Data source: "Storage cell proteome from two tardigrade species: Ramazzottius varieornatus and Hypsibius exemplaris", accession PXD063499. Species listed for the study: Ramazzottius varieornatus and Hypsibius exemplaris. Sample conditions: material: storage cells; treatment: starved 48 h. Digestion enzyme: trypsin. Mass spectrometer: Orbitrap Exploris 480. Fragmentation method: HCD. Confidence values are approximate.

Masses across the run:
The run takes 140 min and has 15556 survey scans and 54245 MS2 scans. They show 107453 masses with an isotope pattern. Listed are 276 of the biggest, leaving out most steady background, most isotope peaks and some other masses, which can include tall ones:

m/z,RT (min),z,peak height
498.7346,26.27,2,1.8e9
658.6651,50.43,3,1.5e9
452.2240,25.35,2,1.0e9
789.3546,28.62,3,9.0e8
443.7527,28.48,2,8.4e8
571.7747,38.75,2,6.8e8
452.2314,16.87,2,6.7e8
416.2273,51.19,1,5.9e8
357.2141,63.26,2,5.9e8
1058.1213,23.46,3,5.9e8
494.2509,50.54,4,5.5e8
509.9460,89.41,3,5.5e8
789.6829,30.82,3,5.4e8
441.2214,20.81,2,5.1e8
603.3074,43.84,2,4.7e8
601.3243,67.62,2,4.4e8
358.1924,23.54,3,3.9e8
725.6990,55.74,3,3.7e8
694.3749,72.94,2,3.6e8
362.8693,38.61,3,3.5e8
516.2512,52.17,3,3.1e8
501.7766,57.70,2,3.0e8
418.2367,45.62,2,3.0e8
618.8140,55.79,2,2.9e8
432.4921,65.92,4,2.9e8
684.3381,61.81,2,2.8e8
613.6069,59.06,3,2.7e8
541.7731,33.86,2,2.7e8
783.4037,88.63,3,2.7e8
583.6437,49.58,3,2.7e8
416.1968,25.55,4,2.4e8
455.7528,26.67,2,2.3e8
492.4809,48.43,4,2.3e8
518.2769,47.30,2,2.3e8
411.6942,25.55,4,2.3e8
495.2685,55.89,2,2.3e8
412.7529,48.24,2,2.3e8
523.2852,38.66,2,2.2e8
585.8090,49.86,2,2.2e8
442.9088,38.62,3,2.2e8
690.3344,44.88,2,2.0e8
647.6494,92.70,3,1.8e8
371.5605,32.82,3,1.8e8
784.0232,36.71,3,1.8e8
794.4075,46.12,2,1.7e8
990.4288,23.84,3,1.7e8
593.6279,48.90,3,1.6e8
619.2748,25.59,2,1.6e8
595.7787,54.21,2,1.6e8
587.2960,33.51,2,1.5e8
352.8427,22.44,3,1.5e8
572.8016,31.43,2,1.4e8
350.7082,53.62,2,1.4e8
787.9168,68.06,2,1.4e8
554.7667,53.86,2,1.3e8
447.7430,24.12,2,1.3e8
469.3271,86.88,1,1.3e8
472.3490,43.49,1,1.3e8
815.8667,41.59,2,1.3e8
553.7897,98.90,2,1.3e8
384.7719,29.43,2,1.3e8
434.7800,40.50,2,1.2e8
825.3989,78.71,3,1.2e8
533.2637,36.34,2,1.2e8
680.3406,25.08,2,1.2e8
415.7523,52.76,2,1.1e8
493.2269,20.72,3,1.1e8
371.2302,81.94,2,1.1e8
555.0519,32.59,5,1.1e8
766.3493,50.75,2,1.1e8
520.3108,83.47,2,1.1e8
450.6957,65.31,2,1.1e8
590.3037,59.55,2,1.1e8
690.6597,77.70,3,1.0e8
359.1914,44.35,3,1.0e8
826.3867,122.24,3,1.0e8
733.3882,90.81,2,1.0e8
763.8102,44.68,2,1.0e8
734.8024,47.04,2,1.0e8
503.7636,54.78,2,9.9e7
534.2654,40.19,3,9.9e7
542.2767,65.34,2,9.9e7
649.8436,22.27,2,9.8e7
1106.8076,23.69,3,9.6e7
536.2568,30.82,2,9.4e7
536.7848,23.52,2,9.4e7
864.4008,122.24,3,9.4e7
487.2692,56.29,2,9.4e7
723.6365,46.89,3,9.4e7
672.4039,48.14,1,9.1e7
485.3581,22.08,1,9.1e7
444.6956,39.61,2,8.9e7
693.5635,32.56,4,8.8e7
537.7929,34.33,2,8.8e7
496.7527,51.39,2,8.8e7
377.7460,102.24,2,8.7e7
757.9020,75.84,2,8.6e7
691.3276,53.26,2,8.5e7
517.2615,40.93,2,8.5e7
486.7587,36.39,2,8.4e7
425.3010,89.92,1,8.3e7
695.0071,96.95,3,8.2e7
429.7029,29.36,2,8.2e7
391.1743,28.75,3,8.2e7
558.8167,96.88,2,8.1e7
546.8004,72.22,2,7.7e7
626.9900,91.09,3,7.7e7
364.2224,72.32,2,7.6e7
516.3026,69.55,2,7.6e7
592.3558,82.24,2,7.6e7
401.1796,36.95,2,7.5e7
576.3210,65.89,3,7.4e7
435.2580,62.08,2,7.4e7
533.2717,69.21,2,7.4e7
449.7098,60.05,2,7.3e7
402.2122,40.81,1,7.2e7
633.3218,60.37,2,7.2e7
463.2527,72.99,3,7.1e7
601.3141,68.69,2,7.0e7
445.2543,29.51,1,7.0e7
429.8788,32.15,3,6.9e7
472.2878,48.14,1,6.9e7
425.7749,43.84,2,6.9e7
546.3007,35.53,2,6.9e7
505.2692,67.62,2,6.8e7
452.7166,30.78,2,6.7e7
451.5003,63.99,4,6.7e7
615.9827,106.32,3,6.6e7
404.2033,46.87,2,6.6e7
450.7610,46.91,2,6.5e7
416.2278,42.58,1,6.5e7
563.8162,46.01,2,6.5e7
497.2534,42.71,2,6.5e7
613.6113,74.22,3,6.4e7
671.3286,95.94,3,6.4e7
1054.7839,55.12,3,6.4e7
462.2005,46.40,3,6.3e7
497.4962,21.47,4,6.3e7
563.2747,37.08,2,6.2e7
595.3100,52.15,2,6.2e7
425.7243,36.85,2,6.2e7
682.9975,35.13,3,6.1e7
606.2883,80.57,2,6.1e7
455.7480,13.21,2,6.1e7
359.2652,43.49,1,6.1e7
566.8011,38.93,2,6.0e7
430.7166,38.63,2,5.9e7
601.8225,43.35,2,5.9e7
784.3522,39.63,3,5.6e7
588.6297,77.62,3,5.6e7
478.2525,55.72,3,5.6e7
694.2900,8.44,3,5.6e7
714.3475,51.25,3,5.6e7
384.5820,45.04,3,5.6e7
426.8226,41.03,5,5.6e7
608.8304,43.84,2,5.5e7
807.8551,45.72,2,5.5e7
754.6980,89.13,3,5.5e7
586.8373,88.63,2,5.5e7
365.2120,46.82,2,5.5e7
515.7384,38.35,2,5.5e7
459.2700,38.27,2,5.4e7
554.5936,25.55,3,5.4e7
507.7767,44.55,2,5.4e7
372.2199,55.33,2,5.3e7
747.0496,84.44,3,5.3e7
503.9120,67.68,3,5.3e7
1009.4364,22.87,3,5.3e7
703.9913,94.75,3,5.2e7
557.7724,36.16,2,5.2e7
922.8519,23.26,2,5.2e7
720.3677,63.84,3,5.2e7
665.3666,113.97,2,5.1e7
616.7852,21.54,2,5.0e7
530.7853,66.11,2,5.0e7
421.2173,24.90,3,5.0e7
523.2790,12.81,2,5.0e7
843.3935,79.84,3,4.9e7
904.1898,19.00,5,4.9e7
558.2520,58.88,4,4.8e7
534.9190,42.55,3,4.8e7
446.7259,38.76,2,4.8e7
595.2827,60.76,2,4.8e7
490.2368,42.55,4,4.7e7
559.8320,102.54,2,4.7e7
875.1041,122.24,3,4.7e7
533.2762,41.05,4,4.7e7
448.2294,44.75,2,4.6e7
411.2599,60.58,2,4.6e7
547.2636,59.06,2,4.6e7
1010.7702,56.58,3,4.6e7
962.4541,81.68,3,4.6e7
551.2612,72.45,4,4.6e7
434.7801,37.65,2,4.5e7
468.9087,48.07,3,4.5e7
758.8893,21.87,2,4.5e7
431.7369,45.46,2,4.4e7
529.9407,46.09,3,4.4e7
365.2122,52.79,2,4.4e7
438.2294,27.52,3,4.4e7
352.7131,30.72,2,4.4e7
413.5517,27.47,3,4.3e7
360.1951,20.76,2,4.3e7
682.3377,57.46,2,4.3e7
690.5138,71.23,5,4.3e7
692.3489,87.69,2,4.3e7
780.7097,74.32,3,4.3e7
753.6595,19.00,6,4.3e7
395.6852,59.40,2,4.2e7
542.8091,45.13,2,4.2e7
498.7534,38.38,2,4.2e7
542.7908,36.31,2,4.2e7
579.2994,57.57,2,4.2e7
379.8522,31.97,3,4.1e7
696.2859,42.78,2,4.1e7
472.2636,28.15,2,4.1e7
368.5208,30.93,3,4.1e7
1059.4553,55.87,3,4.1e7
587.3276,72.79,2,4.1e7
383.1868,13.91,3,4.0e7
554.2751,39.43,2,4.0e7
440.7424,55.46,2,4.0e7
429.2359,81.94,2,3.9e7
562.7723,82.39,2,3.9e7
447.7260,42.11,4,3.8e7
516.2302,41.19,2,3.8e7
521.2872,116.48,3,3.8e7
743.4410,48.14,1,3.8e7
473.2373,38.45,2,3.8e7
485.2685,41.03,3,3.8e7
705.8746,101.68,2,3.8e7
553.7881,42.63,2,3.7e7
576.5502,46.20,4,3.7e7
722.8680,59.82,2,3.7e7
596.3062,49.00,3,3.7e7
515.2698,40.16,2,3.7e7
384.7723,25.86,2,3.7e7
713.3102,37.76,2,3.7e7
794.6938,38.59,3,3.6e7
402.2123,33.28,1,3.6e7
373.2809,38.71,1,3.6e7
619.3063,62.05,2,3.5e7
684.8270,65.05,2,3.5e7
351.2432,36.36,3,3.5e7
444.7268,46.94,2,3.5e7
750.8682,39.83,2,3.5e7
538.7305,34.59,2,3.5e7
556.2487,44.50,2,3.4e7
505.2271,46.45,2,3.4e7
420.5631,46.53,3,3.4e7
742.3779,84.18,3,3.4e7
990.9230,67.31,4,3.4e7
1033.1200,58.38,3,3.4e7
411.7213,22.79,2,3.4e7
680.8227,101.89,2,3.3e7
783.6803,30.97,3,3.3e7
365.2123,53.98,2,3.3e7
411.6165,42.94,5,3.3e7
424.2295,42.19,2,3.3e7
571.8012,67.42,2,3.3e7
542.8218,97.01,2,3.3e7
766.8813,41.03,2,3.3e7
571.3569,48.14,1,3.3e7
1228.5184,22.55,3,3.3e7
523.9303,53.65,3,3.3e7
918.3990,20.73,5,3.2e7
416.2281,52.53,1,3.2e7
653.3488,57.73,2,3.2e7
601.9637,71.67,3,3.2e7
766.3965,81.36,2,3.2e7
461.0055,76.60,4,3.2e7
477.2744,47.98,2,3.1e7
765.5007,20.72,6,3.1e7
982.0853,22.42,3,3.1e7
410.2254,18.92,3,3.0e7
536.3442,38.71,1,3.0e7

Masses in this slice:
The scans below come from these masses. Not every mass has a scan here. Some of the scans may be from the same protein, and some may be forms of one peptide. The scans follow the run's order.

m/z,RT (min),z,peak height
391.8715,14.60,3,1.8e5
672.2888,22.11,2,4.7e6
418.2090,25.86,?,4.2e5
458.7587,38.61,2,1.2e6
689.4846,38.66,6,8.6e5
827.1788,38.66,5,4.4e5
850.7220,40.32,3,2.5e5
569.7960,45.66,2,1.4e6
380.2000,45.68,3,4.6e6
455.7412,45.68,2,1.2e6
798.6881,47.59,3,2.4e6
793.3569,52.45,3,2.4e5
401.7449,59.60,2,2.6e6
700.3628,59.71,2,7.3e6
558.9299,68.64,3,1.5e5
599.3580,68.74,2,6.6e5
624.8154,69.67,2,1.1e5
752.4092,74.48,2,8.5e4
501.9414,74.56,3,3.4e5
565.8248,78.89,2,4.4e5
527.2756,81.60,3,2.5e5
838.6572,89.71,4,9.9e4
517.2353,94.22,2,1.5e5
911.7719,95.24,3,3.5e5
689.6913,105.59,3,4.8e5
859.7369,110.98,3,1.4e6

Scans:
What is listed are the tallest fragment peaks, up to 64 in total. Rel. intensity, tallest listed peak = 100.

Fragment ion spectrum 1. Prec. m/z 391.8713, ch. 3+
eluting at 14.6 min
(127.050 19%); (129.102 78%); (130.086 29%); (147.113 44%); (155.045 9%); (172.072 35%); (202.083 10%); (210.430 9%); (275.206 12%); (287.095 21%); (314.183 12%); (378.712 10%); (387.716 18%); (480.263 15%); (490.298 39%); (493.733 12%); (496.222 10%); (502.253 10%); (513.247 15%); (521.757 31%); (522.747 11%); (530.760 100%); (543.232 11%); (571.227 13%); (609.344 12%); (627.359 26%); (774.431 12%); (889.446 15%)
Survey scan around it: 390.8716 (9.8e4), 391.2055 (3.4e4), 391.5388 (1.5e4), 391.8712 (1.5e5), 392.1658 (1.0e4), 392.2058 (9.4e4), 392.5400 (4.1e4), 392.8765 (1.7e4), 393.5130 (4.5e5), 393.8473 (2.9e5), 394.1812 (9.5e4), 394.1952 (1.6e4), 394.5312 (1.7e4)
Fragment ions:
129.102 y1-H2O+
130.086 y1-NH3+
147.113 y1+
172.072 int. GN
275.206 y2+
314.183 y5++
378.712 y6-H2O++
387.716 y6++
490.298 y4+
493.733 y8-NH3++
502.253 y8++
521.757 y9-H2O++
530.760 y9++
609.344 y5-H2O+
627.359 y5+
774.431 y6+
889.446 y7+
Potential peptides: {"LGNDFHTNKK": "99%"}

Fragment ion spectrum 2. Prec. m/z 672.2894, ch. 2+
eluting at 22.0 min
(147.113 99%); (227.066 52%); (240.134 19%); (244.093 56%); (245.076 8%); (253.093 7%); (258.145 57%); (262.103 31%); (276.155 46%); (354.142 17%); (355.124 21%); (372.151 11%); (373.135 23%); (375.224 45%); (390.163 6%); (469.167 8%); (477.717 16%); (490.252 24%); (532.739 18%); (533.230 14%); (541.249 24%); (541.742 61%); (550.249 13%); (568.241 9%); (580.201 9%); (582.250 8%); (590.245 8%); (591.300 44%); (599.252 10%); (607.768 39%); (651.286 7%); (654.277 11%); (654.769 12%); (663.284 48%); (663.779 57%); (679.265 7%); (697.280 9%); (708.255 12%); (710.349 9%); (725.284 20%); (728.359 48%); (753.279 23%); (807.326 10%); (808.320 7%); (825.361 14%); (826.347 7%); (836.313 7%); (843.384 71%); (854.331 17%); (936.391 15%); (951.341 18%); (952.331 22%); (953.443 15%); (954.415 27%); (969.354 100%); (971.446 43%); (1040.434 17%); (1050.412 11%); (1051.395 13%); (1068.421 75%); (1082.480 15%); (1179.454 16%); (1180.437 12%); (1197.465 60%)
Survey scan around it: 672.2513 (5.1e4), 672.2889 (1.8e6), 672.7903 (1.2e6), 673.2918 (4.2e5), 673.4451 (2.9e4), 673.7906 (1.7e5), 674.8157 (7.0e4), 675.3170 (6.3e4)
Fragment ions:
147.113 y1+
227.066 b2-H2O+
244.093 int. DQ
245.076 b2+
253.093 int. DH
258.145 y2-H2O+
276.155 y2+
354.142 int. DHT
355.124 b3-H2O+
372.151 int. DQQ
373.135 b3+
375.224 y3+
469.167 int. DHTD
477.717 y8-NH3++
490.252 y4+
541.249 y9-H2O++
541.742 y9-NH3++
550.249 y9++
591.300 y5+
599.252 y10-NH3++
607.768 y10++
663.284 p-H2O++
663.779 p-NH3++
710.349 y6-H2O+
725.284 a6+
728.359 y6+
753.279 b6+
836.313 b7-H2O+
843.384 y7+
854.331 b7+
951.341 b8-H2O+
952.331 b8-NH3+
954.415 y8-NH3+
969.354 b8+
971.446 y8+
1040.434 a9+
1050.412 b9-H2O+
1051.395 b9-NH3+
1068.421 b9+
1082.480 y9-NH3+
1179.454 b10-H2O+
1180.437 b10-NH3+
1197.465 b10+
Potential peptides: {"(ac)-SDQQDHTDVEK": "99%"}

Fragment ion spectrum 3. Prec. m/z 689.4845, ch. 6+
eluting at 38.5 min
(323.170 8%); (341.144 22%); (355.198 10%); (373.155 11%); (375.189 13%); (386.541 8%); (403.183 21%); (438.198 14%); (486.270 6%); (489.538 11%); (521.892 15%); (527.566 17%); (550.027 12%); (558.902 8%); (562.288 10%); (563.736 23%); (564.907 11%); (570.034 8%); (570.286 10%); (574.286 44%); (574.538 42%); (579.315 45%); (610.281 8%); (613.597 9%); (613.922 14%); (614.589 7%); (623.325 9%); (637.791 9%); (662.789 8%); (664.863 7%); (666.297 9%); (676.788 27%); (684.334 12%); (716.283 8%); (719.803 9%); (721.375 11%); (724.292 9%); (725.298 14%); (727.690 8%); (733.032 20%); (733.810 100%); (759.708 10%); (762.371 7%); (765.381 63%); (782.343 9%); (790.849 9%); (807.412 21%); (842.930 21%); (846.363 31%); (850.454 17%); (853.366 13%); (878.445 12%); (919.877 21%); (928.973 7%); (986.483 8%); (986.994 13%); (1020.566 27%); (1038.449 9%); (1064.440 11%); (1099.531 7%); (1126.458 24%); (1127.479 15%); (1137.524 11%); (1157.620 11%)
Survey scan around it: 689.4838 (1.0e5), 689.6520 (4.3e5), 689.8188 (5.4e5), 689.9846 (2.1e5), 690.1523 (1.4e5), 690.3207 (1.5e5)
Fragment ions:
323.170 int. PPQ
341.144 int. PEN
355.198 y3-NH3+
373.155 int. PQM(ox)
375.189 a4+
386.541 y11+++
403.183 b4+
438.198 int. PENP
486.270 y4+
489.538 b14+++
521.892 b15+++
562.288 y17+++
563.736 b11++
579.315 y11++
610.281 int. PPQDTA
613.597 b17+++
623.325 y5+
676.788 b13++
721.375 y14++
725.298 b14-NH3++
733.032 y22+++
733.810 b14++
765.381 y23+++
782.343 b15++
807.412 y16++
842.930 y17++
846.363 b16++
850.454 y8+
878.445 y18++
919.877 b17++
928.973 y19++
986.483 y20++
986.994 y20++ 13C
1020.566 y10+
1126.458 b11+
1157.620 y11+
Potential peptides: {"GAHHPEGTSHDPENPQM(ox)PPQDTAAGDNAVHGIGGLHNQPK": "90%"}

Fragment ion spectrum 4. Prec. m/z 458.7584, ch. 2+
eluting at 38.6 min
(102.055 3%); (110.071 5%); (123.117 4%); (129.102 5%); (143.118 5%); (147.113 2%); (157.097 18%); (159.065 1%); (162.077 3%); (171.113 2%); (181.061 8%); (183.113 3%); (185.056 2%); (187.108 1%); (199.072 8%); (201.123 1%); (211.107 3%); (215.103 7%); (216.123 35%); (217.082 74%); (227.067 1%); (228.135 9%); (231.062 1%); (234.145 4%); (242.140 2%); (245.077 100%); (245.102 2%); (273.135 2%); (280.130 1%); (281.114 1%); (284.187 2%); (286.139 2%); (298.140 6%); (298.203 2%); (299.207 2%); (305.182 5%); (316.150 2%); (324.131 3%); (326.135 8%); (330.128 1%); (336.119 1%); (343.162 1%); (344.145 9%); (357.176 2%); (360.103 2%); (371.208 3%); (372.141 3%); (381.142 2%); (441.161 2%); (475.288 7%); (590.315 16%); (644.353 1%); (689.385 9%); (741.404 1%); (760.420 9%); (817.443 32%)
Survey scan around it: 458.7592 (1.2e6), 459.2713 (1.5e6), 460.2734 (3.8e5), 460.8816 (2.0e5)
Fragment ions:
129.102 a2+
147.113 y1+
157.097 b2+
228.135 b3+
234.145 y2+
286.139 int. AVD
305.182 y3+
343.162 int. GAVD
357.176 int. DGLA
475.288 y5+
590.315 y6+
689.385 y7+
760.420 y8+
817.443 y9+
Potential peptides: {"VGAVDGLASK": "99%"}

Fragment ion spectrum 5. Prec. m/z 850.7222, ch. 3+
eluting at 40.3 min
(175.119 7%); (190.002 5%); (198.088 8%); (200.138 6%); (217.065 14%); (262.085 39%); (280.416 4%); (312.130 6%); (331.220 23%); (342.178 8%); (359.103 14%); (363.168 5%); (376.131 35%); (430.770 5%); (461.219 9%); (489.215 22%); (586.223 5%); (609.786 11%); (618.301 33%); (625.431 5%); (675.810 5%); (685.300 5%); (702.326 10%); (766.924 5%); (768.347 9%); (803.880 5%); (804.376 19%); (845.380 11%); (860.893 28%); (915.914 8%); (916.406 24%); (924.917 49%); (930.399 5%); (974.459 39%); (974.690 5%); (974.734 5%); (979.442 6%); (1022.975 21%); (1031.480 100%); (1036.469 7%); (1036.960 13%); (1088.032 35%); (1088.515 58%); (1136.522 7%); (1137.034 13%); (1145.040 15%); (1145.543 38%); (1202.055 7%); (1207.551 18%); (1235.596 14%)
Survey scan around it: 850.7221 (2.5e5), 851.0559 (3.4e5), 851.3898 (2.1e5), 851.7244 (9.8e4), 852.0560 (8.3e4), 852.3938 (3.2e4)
Fragment ions:
175.119 y1+
198.088 b2-CH4SO+
262.085 b2+
312.130 b3-CH4SO+
331.220 y2+
342.178 int. NNI
359.103 b3-NH3+
376.131 b3+
461.219 a4+
489.215 b4+
586.223 b5-NH3+
609.786 y11-NH3++
618.301 y11++
675.810 y12++
685.300 b6-NH3+
702.326 b6+
768.347 y14++
803.880 y15++
860.893 y16++
915.914 y17-H2O++
916.406 y17-NH3++
924.917 y17++
974.459 y18++
1022.975 y19-NH3++
1031.480 y19++
1088.032 y20++
1136.522 y21-NH3++
1145.040 y21++
1145.543 y21++ 13C
1202.055 y22++
1235.596 y11+
Potential peptides: {"M(ox)NNINVQNANADQGAGGYQQDRR": "99%"}

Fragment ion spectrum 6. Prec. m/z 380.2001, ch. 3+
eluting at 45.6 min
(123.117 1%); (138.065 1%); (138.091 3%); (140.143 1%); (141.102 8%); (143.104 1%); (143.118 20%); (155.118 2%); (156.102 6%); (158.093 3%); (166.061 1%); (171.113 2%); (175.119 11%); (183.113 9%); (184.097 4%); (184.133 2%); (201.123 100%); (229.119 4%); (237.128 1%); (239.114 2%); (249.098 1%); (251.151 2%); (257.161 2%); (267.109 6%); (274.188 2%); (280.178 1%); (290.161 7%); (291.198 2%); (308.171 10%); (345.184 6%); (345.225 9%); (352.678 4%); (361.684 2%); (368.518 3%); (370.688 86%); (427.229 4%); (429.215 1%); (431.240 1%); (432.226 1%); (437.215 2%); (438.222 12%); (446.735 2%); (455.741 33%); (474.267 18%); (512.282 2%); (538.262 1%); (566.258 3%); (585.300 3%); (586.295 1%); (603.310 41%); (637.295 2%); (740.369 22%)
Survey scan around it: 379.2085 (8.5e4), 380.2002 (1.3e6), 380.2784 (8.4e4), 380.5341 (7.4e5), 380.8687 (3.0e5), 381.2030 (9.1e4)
Fragment ions:
143.118 int. LG-CO
158.093 y1-NH3+
171.113 int. LG
175.119 y1+
201.123 a2+
229.119 b2+
239.114 int. HE-CO
249.098 int. HE-H2O
251.151 int. IH
257.161 y2-NH3+
267.109 int. HE
274.188 y2+
308.171 int. GIH
345.225 y3+
361.684 y6-H2O++
370.688 y6++
427.229 y7++
437.215 int. GIHE
446.735 y8-H2O++
455.741 y8++
474.267 y4+
512.282 y9++
585.300 y5-H2O+
603.310 y5+
740.369 y6+
Potential peptides: {"DLGIHEEAVR": "99%"}

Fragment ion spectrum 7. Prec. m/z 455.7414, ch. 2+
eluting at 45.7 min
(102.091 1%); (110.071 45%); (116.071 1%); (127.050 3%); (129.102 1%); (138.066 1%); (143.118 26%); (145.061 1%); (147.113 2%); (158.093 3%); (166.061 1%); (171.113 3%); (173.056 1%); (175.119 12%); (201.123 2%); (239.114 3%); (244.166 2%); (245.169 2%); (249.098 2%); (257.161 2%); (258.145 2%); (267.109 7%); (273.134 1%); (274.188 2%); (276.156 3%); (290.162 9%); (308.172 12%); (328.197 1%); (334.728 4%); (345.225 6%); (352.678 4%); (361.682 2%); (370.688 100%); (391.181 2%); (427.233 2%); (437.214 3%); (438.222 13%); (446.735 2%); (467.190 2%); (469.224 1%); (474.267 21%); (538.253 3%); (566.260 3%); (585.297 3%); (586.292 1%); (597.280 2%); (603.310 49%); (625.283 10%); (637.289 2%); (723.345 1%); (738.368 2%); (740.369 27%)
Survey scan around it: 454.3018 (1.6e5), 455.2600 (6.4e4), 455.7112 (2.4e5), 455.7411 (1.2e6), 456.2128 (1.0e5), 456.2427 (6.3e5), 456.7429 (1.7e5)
Against scan 6, the neutral mass is about 228.11 Da lighter. The two peak together, so the shorter may have broken off the longer in the ion source. The peaks in common include scan 6's y1+, y2+, y3+, y4+, y5+, y6+, y6++ and y7++.
Fragment ions:
110.071 immonium H
143.118 a2+
158.093 y1-NH3+
171.113 b2+
175.119 y1+
239.114 int. HE-CO
249.098 int. HE-H2O
257.161 y2-NH3+
267.109 int. HE
274.188 y2+
290.162 b3-H2O+
308.172 b3+
328.197 y3-NH3+
345.225 y3+
361.682 y6-H2O++
370.688 y6++
427.233 y7++
437.214 b4+
446.735 p-H2O++
467.190 int. HEEA
474.267 y4+
566.260 b5+
585.297 y5-H2O+
603.310 y5+
637.289 b6+
723.345 y6-NH3+
740.369 y6+
Potential peptides: {"GIHEEAVR": "99%"}

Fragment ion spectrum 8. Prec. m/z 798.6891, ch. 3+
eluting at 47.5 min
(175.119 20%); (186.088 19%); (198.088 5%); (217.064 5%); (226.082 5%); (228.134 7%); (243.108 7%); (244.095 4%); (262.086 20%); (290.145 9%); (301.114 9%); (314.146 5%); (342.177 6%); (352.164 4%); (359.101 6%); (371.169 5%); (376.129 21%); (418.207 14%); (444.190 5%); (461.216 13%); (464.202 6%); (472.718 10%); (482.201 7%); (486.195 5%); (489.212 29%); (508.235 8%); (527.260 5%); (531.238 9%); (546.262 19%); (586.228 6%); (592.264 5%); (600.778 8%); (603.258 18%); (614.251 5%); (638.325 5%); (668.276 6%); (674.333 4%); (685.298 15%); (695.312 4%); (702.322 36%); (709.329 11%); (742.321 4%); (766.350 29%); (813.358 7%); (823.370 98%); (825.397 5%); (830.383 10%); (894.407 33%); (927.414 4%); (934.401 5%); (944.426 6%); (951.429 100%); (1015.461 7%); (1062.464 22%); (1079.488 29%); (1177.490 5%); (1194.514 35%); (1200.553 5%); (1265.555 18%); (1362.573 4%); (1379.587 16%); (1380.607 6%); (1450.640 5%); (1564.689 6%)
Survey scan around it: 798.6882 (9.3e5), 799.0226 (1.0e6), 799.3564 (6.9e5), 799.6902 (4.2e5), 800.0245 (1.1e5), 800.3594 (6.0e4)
Relative to scan 5, this peptide measures about 156.10 Da lighter. Recurring here: that scan's b2+, b3+, b4+, b6+ and y1+. Shifted by that mass: that scan's y11+ to 1079.488 (y10+ here).
Fragment ions:
175.119 y1+
186.088 int. NA
198.088 b2-CH4SO+
228.134 int. NI
243.108 int. QN
244.095 int. DQ
262.086 b2+
290.145 y2+
301.114 int. NAD
314.146 int. QNA
342.177 int. NNI
359.101 b3-NH3+
371.169 int. NANA
376.129 b3+
418.207 y3+
461.216 a4+
489.212 b4+
531.238 y10-H2O++
546.262 y4+
586.228 b5-NH3+
603.258 b5+
638.325 b6-CH4SO+
674.333 a6+
685.298 b6-NH3+
702.322 b6+
709.329 y5+
766.350 y6+
813.358 b7-NH3+
823.370 y7+
830.383 b7+
894.407 y8+
934.401 y9-NH3+
944.426 b8+
951.429 y9+
1015.461 b9+
1062.464 y10-NH3+
1079.488 y10+
1177.490 y11-NH3+
1194.514 y11+
1200.553 b11+
1265.555 y12+
1362.573 y13-NH3+
1379.587 y13+
1450.640 y14+
1564.689 y15+
Potential peptides: {"M(ox)NNINVQNANADQGAGGYQQDR": "99%"}

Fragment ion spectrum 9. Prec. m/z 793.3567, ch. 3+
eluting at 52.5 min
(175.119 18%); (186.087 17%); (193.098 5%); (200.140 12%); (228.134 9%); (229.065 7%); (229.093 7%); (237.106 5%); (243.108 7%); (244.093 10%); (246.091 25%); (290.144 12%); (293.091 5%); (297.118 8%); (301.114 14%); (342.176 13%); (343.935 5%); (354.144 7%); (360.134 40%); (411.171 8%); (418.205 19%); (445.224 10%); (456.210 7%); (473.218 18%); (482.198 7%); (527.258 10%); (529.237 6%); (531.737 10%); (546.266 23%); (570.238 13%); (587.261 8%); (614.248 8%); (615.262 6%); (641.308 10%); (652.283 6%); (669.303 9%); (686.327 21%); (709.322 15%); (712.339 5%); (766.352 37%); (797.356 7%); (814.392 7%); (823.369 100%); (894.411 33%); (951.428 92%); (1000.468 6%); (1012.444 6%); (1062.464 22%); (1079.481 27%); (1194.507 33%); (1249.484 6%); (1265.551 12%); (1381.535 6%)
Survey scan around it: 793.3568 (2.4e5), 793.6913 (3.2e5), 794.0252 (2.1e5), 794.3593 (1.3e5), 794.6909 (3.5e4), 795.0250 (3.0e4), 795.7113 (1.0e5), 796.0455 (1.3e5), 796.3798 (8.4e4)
Compared with scan 8, this peptide measures about 16.00 Da lighter. The peaks in common include scan 8's y5+, y6+, y7+, y8+, y9+, y10+, y11+ and y12+. Moved by the same mass: that scan's b2+ to 246.091, b3+ to 360.134, b4+ to 473.218, b5+ to 587.261, b6+ to 686.327.
Fragment ions:
175.119 y1+
186.087 int. NA
200.140 int. NI-CO
228.134 int. NI
229.065 b2-NH3+
229.093 int. NN
243.108 int. QN
244.093 int. DQ
246.091 b2+
290.144 y2+
301.114 int. NAD
342.176 int. NNI
360.134 b3+
418.205 y3+
445.224 a4+
473.218 b4+
529.237 y4-NH3+
531.737 y10-NH3++
546.266 y4+
570.238 b5-NH3+
587.261 b5+
669.303 b6-NH3+
686.327 b6+
709.322 y5+
766.352 y6+
797.356 b7-NH3+
814.392 b7+
823.369 y7+
894.411 y8+
951.428 y9+
1062.464 y10-NH3+
1079.481 y10+
1194.507 y11+
1265.551 y12+
Potential peptides: {"MNNINVQNANADQGAGGYQQDR": "99%"}

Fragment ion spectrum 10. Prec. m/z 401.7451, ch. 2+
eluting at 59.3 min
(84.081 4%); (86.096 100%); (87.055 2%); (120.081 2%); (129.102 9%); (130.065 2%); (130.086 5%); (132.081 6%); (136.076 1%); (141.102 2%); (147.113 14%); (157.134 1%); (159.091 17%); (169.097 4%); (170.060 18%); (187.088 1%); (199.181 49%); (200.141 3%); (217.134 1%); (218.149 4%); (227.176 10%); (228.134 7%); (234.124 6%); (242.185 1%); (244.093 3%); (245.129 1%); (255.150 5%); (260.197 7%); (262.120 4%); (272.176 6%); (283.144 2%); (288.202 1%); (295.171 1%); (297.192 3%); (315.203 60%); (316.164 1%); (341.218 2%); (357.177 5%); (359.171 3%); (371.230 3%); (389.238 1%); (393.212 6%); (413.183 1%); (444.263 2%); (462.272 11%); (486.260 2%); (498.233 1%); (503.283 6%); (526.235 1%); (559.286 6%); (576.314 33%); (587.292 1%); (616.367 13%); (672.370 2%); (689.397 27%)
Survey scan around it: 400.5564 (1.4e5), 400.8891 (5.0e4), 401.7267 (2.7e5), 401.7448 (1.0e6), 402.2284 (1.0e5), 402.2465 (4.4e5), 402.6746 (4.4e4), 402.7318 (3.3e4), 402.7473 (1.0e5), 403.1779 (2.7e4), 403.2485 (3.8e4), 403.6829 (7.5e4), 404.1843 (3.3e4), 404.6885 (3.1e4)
Fragment ions:
84.081 immonium K-NH3
86.096 immonium L/I
87.055 immonium N
120.081 immonium F
129.102 y1-H2O+
130.086 y1-NH3+
141.102 int. PA-CO
147.113 y1+
169.097 int. PA
199.181 a2+
200.141 y2-H2O+
217.134 int. FP-CO
218.149 y2+
227.176 b2+
228.134 int. LN
234.124 int. NF-CO
245.129 int. FP
262.120 int. NF
297.192 y3-H2O+
315.203 y3+
316.164 int. FPA
341.218 b3+
359.171 int. NFP
444.263 y4-H2O+
462.272 y4+
559.286 y5-NH3+
576.314 y5+
672.370 y6-NH3+
689.397 y6+
Potential peptides: {"LLNFPAK": "99%"}

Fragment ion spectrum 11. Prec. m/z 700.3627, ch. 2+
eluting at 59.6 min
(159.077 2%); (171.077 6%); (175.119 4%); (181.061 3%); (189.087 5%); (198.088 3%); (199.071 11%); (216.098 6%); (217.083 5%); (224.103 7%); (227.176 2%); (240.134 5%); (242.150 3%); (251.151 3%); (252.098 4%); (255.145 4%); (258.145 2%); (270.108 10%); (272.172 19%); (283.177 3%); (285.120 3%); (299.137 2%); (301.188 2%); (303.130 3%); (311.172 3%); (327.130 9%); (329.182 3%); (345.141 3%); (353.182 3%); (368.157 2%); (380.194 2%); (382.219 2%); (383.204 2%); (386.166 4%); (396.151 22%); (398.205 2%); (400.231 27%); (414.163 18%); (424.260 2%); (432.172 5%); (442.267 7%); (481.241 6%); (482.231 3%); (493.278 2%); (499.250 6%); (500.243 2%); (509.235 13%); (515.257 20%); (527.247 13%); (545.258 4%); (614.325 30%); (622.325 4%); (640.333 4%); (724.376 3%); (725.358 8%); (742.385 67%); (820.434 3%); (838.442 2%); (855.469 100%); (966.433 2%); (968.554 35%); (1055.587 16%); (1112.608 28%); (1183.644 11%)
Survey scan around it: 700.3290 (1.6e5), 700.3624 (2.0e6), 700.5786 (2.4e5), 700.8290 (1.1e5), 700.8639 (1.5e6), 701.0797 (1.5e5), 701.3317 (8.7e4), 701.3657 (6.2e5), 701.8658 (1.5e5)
Fragment ions:
159.077 int. SA
175.119 y1+
189.087 a2+
198.088 int. SAG-H2O
199.071 b2-H2O+
216.098 int. SAG
217.083 b2+
227.176 int. II
240.134 int. GSI-H2O
242.150 int. IQ
255.145 y2-NH3+
258.145 int. GSI
270.108 b3-H2O+
272.172 y2+
303.130 int. SAGS
327.130 b4-H2O+
329.182 int. AGSI
345.141 b4+
382.219 y3-H2O+
383.204 y3-NH3+
400.231 y3+
414.163 b5-H2O+
432.172 b5+
442.267 int. SIIQ
515.257 y4+
527.247 b6-H2O+
545.258 b6+
614.325 y5+
640.333 b7-H2O+
724.376 y6-H2O+
725.358 y6-NH3+
742.385 y6+
838.442 y7-NH3+
855.469 y7+
968.554 y8+
1055.587 y9+
1112.608 y10+
1183.644 y11+
Potential peptides: {"ESAGSIIQVDQPR": "99%"}

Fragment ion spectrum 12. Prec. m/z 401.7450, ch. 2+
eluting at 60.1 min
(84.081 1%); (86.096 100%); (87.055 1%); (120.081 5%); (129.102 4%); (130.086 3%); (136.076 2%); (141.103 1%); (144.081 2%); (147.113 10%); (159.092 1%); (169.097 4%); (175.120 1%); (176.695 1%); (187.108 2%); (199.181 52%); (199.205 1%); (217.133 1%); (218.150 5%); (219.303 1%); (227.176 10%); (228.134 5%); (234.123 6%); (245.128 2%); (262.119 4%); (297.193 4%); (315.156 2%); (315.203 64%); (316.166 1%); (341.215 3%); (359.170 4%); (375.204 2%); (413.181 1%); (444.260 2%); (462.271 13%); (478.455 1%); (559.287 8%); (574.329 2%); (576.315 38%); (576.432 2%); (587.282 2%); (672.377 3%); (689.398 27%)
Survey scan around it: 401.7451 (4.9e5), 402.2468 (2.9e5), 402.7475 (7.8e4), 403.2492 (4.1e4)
The same precursor as scan 10. The peaks in common include that scan's b2+, b3+, y1+, y2+, y3+, y4+, y5+ and y6+.
Fragment ions:
84.081 immonium K-NH3
86.096 immonium L/I
87.055 immonium N
120.081 immonium F
129.102 y1-H2O+
130.086 y1-NH3+
141.103 int. PA-CO
147.113 y1+
169.097 int. PA
199.181 a2+
217.133 int. FP-CO
218.150 y2+
227.176 b2+
228.134 int. LN
234.123 int. NF-CO
245.128 int. FP
262.119 int. NF
297.193 y3-H2O+
315.203 y3+
316.166 int. FPA
341.215 b3+
359.170 int. NFP
375.204 int. LNF
444.260 y4-H2O+
462.271 y4+
559.287 y5-NH3+
576.315 y5+
672.377 y6-NH3+
689.398 y6+
Potential peptides: {"LLNFPAK": "99%"}

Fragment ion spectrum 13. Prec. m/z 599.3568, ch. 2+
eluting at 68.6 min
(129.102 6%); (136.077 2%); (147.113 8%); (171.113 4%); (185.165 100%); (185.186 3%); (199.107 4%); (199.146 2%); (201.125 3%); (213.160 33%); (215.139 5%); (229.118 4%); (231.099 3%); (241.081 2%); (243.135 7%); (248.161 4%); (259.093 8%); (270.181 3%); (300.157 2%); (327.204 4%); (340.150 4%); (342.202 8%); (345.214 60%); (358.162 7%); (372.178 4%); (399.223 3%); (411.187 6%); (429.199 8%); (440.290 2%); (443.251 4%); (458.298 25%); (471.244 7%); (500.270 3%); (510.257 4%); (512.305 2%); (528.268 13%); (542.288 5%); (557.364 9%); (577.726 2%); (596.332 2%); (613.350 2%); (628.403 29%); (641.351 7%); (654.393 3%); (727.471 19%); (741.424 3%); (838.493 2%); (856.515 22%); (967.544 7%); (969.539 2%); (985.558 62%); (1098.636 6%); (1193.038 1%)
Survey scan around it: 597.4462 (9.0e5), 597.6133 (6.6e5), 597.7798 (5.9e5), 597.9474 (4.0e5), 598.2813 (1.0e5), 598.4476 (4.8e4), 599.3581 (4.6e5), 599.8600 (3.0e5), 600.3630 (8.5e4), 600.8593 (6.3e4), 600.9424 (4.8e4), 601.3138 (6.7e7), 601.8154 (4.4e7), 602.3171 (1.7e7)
Fragment ions:
129.102 y1-H2O+
147.113 y1+
171.113 int. VA
185.165 a2+
199.107 int. PT
201.125 int. EV-CO
213.160 b2+
215.139 int. IE-CO
229.118 int. EV
231.099 int. EE-CO
241.081 int. EE-H2O
243.135 int. IE
248.161 y2+
259.093 int. EE
270.181 y5-H2O++
300.157 int. EVA
327.204 y3-H2O+
340.150 int. EEV-H2O
342.202 b3+
345.214 y3+
358.162 int. EEV
372.178 int. IEE
399.223 int. EVAV
429.199 int. EEVA
440.290 y4-H2O+
443.251 a4+
458.298 y4+
471.244 b4+
557.364 y5+
628.403 y6+
641.351 b6+
727.471 y7+
856.515 y8+
967.544 y9-H2O+
985.558 y9+
1098.636 y10+
Potential peptides: {"VIEEVAVLPTK": "99%"}

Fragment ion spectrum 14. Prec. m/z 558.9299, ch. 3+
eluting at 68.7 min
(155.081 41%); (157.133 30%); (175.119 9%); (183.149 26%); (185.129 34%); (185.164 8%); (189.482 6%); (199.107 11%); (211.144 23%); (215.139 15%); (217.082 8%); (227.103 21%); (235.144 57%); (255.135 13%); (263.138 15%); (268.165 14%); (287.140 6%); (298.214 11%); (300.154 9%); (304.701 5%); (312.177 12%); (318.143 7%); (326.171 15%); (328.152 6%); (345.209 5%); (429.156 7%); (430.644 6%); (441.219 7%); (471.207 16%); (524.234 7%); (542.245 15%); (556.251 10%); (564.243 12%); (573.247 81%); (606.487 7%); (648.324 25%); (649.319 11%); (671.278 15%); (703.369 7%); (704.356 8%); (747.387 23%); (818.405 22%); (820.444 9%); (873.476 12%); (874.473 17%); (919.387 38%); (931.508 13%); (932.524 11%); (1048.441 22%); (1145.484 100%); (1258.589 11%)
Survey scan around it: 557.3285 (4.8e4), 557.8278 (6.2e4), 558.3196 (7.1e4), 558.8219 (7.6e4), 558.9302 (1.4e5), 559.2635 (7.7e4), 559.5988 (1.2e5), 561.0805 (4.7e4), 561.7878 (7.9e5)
Fragment ions:
155.081 int. GP
175.119 y1+
183.149 int. PL-CO
199.107 int. PE-CO
211.144 int. PL
227.103 int. PE
235.144 a2+
263.138 b2+
268.165 int. GPL
312.177 y2+
318.143 int. YGP
328.152 int. PET
441.219 y3+
556.251 y4+
564.243 y9-H2O++
573.247 y9++
671.278 y5+
919.387 y7+
1048.441 y8+
1145.484 y9+
1258.589 y10+
Potential peptides: {"VYGPLPETFDDEHR": "99%"}

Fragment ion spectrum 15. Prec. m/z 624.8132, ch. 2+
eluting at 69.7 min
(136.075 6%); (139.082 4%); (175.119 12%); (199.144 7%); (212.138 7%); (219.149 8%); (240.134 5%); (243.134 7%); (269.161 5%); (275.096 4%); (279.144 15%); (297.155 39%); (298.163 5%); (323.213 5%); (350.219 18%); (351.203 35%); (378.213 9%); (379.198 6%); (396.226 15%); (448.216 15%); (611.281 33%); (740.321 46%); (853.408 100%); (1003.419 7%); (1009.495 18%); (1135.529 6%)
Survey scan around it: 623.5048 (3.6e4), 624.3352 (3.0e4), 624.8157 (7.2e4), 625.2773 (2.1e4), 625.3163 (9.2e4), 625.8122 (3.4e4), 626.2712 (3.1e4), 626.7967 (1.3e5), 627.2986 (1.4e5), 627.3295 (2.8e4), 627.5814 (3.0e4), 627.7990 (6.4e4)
Fragment ions: no assignments
Potential peptides: unidentified

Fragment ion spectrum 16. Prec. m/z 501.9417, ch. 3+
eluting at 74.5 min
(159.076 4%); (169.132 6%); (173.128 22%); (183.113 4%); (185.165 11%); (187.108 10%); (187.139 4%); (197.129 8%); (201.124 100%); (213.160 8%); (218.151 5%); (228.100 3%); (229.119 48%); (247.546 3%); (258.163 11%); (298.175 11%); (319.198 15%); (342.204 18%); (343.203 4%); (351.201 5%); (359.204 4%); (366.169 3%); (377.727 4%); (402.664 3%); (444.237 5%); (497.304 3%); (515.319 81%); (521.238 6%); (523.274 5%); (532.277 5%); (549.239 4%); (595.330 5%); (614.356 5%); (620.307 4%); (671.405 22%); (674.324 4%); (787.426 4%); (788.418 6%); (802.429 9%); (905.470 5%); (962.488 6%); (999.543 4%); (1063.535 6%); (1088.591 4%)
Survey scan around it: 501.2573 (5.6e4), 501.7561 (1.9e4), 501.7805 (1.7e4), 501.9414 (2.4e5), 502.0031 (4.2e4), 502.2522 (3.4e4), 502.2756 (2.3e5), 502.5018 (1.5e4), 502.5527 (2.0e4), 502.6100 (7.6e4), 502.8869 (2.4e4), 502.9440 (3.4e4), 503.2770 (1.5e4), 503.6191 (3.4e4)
Fragment ions:
159.076 int. TG
169.132 int. VP-CO
185.165 int. LV-CO
197.129 int. VP
201.124 a2+
213.160 int. LV
218.151 y2+
229.119 b2+
258.163 y5++
298.175 int. PVT
319.198 y3+
342.204 b3+
444.237 y9-H2O++
497.304 y5-H2O+
515.319 y5+
523.274 y11-H2O++
532.277 y11++
671.405 y7+
905.470 y9+
962.488 y10+
999.543 y11-CH4SO+
1063.535 y11+
Potential peptides: {"DLLVTGSM(ox)GVPVTAK": "99%"}

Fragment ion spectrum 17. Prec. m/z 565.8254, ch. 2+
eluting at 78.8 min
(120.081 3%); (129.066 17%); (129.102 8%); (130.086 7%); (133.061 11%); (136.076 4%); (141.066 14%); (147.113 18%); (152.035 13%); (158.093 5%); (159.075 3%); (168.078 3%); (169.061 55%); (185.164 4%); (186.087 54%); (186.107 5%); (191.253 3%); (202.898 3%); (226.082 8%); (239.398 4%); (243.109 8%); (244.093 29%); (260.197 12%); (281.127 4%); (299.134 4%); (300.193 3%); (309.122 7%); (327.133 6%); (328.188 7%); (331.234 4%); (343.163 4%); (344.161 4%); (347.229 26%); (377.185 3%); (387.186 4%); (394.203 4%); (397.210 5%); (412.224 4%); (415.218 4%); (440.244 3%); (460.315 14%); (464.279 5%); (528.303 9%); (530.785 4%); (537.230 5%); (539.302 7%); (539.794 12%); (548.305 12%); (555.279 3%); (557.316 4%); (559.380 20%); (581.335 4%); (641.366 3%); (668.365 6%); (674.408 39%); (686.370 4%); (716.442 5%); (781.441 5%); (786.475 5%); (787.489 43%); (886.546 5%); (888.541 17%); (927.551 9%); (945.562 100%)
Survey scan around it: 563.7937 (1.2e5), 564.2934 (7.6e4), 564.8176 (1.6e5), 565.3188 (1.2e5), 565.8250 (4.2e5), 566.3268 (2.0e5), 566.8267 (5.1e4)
Fragment ions:
129.102 y1-H2O+
130.086 y1-NH3+
141.066 int. GT-H2O
147.113 y1+
158.093 a2+
159.075 int. GT
168.078 b2-H2O+
169.061 b2-NH3+
186.087 b2+
226.082 b3-NH3+
243.109 b3+
260.197 y2+
300.193 int. VLS
327.133 b4-NH3+
328.188 int. LDV
344.161 b4+
347.229 y3+
387.186 int. GTLD
415.218 int. DVLS
460.315 y4+
464.279 y9-H2O++
528.303 y10-H2O++
557.316 p-NH3++
559.380 y5+
674.408 y6+
787.489 y7+
888.541 y8+
927.551 y9-H2O+
945.562 y9+
Potential peptides: {"GQGTLDVLSLK": "99%"}

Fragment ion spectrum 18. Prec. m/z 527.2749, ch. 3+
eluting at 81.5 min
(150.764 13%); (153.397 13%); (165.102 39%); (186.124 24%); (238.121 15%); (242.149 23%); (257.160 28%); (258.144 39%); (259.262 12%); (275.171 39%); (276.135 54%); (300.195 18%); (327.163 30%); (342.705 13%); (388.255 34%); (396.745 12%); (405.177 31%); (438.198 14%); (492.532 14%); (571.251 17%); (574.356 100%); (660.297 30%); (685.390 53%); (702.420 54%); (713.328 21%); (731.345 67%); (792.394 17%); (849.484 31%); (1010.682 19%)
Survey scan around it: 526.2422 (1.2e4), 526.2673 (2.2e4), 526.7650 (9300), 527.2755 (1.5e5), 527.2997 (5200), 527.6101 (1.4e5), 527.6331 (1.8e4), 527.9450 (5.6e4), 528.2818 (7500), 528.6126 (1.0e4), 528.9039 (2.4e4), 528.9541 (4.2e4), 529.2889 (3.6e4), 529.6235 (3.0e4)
Fragment ions:
242.149 int. IQ
257.160 y2-H2O+
258.144 y2-NH3+
275.171 y2+
276.135 b2+
342.705 y6-H2O++
388.255 y3+
405.177 b3+
571.251 b5-H2O+
574.356 y5+
660.297 b6+
685.390 y6-NH3+
702.420 y6+
713.328 b7-H2O+
849.484 y7+
Potential peptides: {"FQEPSAAFQSVIQK": "99%"}

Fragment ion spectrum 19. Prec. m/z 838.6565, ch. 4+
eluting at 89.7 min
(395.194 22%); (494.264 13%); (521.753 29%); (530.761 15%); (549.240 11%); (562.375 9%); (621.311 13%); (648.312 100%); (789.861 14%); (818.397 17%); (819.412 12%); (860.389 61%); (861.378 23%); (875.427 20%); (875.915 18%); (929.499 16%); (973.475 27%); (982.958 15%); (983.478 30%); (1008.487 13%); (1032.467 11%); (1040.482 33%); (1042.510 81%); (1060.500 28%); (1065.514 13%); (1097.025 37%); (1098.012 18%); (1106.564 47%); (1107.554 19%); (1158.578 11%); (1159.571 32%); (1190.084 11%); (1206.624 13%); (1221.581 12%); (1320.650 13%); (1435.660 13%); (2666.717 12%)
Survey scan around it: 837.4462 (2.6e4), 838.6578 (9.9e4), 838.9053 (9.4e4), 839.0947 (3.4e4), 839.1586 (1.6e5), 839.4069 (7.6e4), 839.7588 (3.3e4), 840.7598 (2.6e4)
Fragment ions:
521.753 b9-H2O++
530.761 b9++
549.240 b4+
648.312 b5+
818.397 y14++
860.389 b7+
875.427 y15++
973.475 b8+
982.958 y17++
1008.487 y18-CH4SO++
1040.482 y18++
1042.510 b9-H2O+
1060.500 b9+
1097.025 y19++
1106.564 y9+
1159.571 b10+
1190.084 y21++
1221.581 y10+
1320.650 y11+
1435.660 y12+
Potential peptides: {"RDNYVPDISVLDSQNSIDVDPDTREM(ox)LTK": "99%"}

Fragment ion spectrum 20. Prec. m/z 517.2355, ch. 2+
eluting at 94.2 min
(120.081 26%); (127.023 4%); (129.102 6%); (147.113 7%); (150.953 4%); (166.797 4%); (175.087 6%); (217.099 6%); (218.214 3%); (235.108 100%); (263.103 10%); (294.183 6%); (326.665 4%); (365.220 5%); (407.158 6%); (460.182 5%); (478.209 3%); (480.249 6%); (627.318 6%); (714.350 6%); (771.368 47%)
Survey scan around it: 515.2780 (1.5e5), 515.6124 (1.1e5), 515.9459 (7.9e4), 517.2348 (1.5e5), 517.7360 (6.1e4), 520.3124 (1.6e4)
Fragment ions:
120.081 immonium F
129.102 y1-H2O+
147.113 y1+
235.108 a2+
263.103 b2+
294.183 y2+
365.220 y3+
407.158 b4+
480.249 y4+
627.318 y5+
714.350 y6+
771.368 y7+
Potential peptides: {"DFGSFDAFK": "99%"}

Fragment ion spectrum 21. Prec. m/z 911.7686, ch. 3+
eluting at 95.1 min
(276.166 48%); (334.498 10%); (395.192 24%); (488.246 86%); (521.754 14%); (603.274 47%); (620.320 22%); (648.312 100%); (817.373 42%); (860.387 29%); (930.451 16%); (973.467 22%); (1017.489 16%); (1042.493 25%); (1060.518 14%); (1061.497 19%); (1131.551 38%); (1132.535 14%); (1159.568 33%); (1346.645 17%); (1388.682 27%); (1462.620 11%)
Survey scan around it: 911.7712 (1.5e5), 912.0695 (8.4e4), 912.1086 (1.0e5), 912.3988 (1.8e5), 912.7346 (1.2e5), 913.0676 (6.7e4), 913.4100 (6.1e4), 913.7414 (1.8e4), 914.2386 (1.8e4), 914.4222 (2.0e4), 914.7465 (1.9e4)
Compared with scan 19, this peptide measures about 618.31 Da lighter. Recurring here: scan 19's b5+, b7+, b8+, b9+ and b10+. Moved by the same mass: scan 19's y9+ to 488.246 (y4+ here), y10+ to 603.274 (y5+ here).
Fragment ions:
276.166 y2+
488.246 y4+
521.754 b9-H2O++
603.274 y5+
620.320 a5+
648.312 b5+
817.373 y7+
860.387 b7+
930.451 y8+
973.467 b8+
1017.489 y9+
1042.493 b9-H2O+
1060.518 b9+
1159.568 b10+
1346.645 y12+
Potential peptides: {"RDNYVPDISVLDSQNSIDVDPDTR": "99%"}

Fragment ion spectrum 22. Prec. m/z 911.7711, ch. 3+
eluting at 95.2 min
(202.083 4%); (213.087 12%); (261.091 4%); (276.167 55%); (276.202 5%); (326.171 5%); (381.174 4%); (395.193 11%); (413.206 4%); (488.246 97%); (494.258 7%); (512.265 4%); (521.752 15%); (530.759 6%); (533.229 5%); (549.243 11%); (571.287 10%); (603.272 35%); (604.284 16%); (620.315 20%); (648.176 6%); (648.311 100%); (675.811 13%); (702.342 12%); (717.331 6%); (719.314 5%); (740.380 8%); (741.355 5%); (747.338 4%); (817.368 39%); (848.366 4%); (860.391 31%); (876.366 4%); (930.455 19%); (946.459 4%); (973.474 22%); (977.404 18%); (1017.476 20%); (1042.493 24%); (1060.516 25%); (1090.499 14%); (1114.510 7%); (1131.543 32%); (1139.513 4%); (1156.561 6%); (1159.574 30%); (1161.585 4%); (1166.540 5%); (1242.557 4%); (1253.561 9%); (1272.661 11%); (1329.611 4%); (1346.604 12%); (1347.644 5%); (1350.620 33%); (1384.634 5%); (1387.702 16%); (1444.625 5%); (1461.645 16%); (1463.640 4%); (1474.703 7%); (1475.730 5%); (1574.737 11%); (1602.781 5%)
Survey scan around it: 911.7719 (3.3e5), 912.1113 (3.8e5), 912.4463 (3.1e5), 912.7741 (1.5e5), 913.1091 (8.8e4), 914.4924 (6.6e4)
Same precursor as scan 21 and at about the same time. The peaks in common include that scan's b9+, b10+, y2+, y4+, y5+, y7+, y8+ and y9+.
Fragment ions:
202.083 int. NS
213.087 int. PD
276.167 y2+
326.171 int. PDI
413.206 int. PDIS
488.246 y4+
521.752 b9-H2O++
530.759 b9++
549.243 b4+
571.287 b10-H2O++
603.272 y5+
620.315 a5+
648.311 b5+
702.342 y6+
817.368 y7+
860.391 b7+
930.455 y8+
973.474 b8+
1017.476 y9+
1042.493 b9-H2O+
1060.516 b9+
1114.510 y10-NH3+
1131.543 y10+
1159.574 b10+
1242.557 y11-NH3+
1272.661 b11+
1346.604 y12+
1387.702 b12+
1444.625 y13-NH3+
1461.645 y13+
1474.703 b13+
1574.737 y14+
1602.781 b14+
Potential peptides: {"RDNYVPDISVLDSQNSIDVDPDTR": "99%"}
Likely co-fragmented peptide: TPSNM(ox)AVMEIYMPSGYQVDEEQAK (3+, m/z 912.07): b8+ 848.366, b9+ 977.404, b10+ 1090.499, y10+ 1166.540, b11+ 1253.561, y12+ 1350.620

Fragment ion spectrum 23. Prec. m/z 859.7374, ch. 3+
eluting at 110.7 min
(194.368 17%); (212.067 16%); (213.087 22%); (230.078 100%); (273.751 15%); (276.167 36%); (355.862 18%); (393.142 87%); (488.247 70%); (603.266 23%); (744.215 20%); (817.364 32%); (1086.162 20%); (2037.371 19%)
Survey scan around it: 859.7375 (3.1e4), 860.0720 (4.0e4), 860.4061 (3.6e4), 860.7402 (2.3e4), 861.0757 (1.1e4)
Relative to scan 22, this peptide measures about 156.10 Da lighter. Shared peaks include that scan's y2+ and y4+. Shifted by that mass: that scan's b4+ to 393.142 (b3+ here).
Fragment ions:
212.067 b2-H2O+
213.087 int. PD
230.078 b2+
276.167 y2+
393.142 b3+
488.247 y4+
Potential peptides: {"DNYVPDISVLDSQNSIDVDPDTR": "90%"}

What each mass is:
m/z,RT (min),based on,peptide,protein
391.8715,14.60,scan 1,LGNDFHTNKK,Small ribosomal subunit protein eS17 (A0A1D1UFQ8)
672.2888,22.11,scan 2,(ac)-SDQQDHTDVEK,Death-associated protein 1 (A0A1D1VYG2)
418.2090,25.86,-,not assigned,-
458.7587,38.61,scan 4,VGAVDGLASK,Cytochrome c oxidase subunit 4 (A0A1D1UQS3)
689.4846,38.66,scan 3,GAHHPEGTSHDPENPQM(ox)PPQDTAAGDNAVHGIGGLHNQPK,Death-associated protein 1 (A0A1D1VYG2)
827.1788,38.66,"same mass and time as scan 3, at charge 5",GAHHPEGTSHDPENPQM(ox)PPQDTAAGDNAVHGIGGLHNQPK,Death-associated protein 1 (A0A1D1VYG2)
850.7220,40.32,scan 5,M(ox)NNINVQNANADQGAGGYQQDRR,Small ribosomal subunit protein eS17 (A0A1D1UFQ8)
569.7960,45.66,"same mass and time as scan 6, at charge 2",DLGIHEEAVR,Death-associated protein 1 (A0A1D1VYG2)
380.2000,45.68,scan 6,DLGIHEEAVR,Death-associated protein 1 (A0A1D1VYG2)
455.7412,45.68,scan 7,GIHEEAVR,Death-associated protein 1 (A0A1D1VYG2)
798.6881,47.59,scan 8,M(ox)NNINVQNANADQGAGGYQQDR,Small ribosomal subunit protein eS17 (A0A1D1UFQ8)
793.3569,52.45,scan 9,MNNINVQNANADQGAGGYQQDR,Small ribosomal subunit protein eS17 (A0A1D1UFQ8)
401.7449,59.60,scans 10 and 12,LLNFPAK,Small ribosomal subunit protein eS17 (A0A1D1UFQ8)
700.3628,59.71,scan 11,ESAGSIIQVDQPR,Death-associated protein 1 (A0A1D1VYG2)
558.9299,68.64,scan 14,VYGPLPETFDDEHR,Cytochrome c oxidase subunit 4 (A0A1D1UQS3)
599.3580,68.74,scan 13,VIEEVAVLPTK,Small ribosomal subunit protein eS17 (A0A1D1UFQ8)
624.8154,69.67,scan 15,not assigned,-
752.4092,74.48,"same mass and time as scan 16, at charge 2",DLLVTGSM(ox)GVPVTAK,Death-associated protein 1 (A0A1D1VYG2)
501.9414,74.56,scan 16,DLLVTGSM(ox)GVPVTAK,Death-associated protein 1 (A0A1D1VYG2)
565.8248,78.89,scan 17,GQGTLDVLSLK,Ribosome maturation protein SBDS (A0A1D1W0M9)
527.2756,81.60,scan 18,FQEPSAAFQSVIQK,Cytochrome c oxidase subunit 4 (A0A1D1UQS3)
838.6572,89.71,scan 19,RDNYVPDISVLDSQNSIDVDPDTREM(ox)LTK,Small ribosomal subunit protein eS17 (A0A1D1UFQ8)
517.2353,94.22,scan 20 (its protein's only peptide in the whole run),DFGSFDAFK,Superoxide dismutase (A0A1D1USM4) (rests on one peptide)
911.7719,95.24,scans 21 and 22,RDNYVPDISVLDSQNSIDVDPDTR,Small ribosomal subunit protein eS17 (A0A1D1UFQ8)
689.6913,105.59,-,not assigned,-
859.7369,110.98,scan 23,DNYVPDISVLDSQNSIDVDPDTR,Small ribosomal subunit protein eS17 (A0A1D1UFQ8)

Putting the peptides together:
- Scans 1, 5, 8, 9, 10, 12, 13, 19, 21, 22 and 23: 8 peptides of Small ribosomal subunit protein eS17 (RvY_01278-1, A0A1D1UFQ8). These scans cover residues 24-44 and 81-139 of its 172 residues.
- Scans 2, 3, 6, 7, 11 and 16: 6 peptides of Death-associated protein 1 (RvY_14043-1, A0A1D1VYG2). These scans cover residues 2-12, 34-98 and 120-132 of its 138 residues.
- Scans 4, 14 and 18: 3 peptides of Cytochrome c oxidase subunit 4 (RvY_01363-1, A0A1D1UQS3). These scans cover residues 91-104, 163-176 and 188-197 of its 207 residues.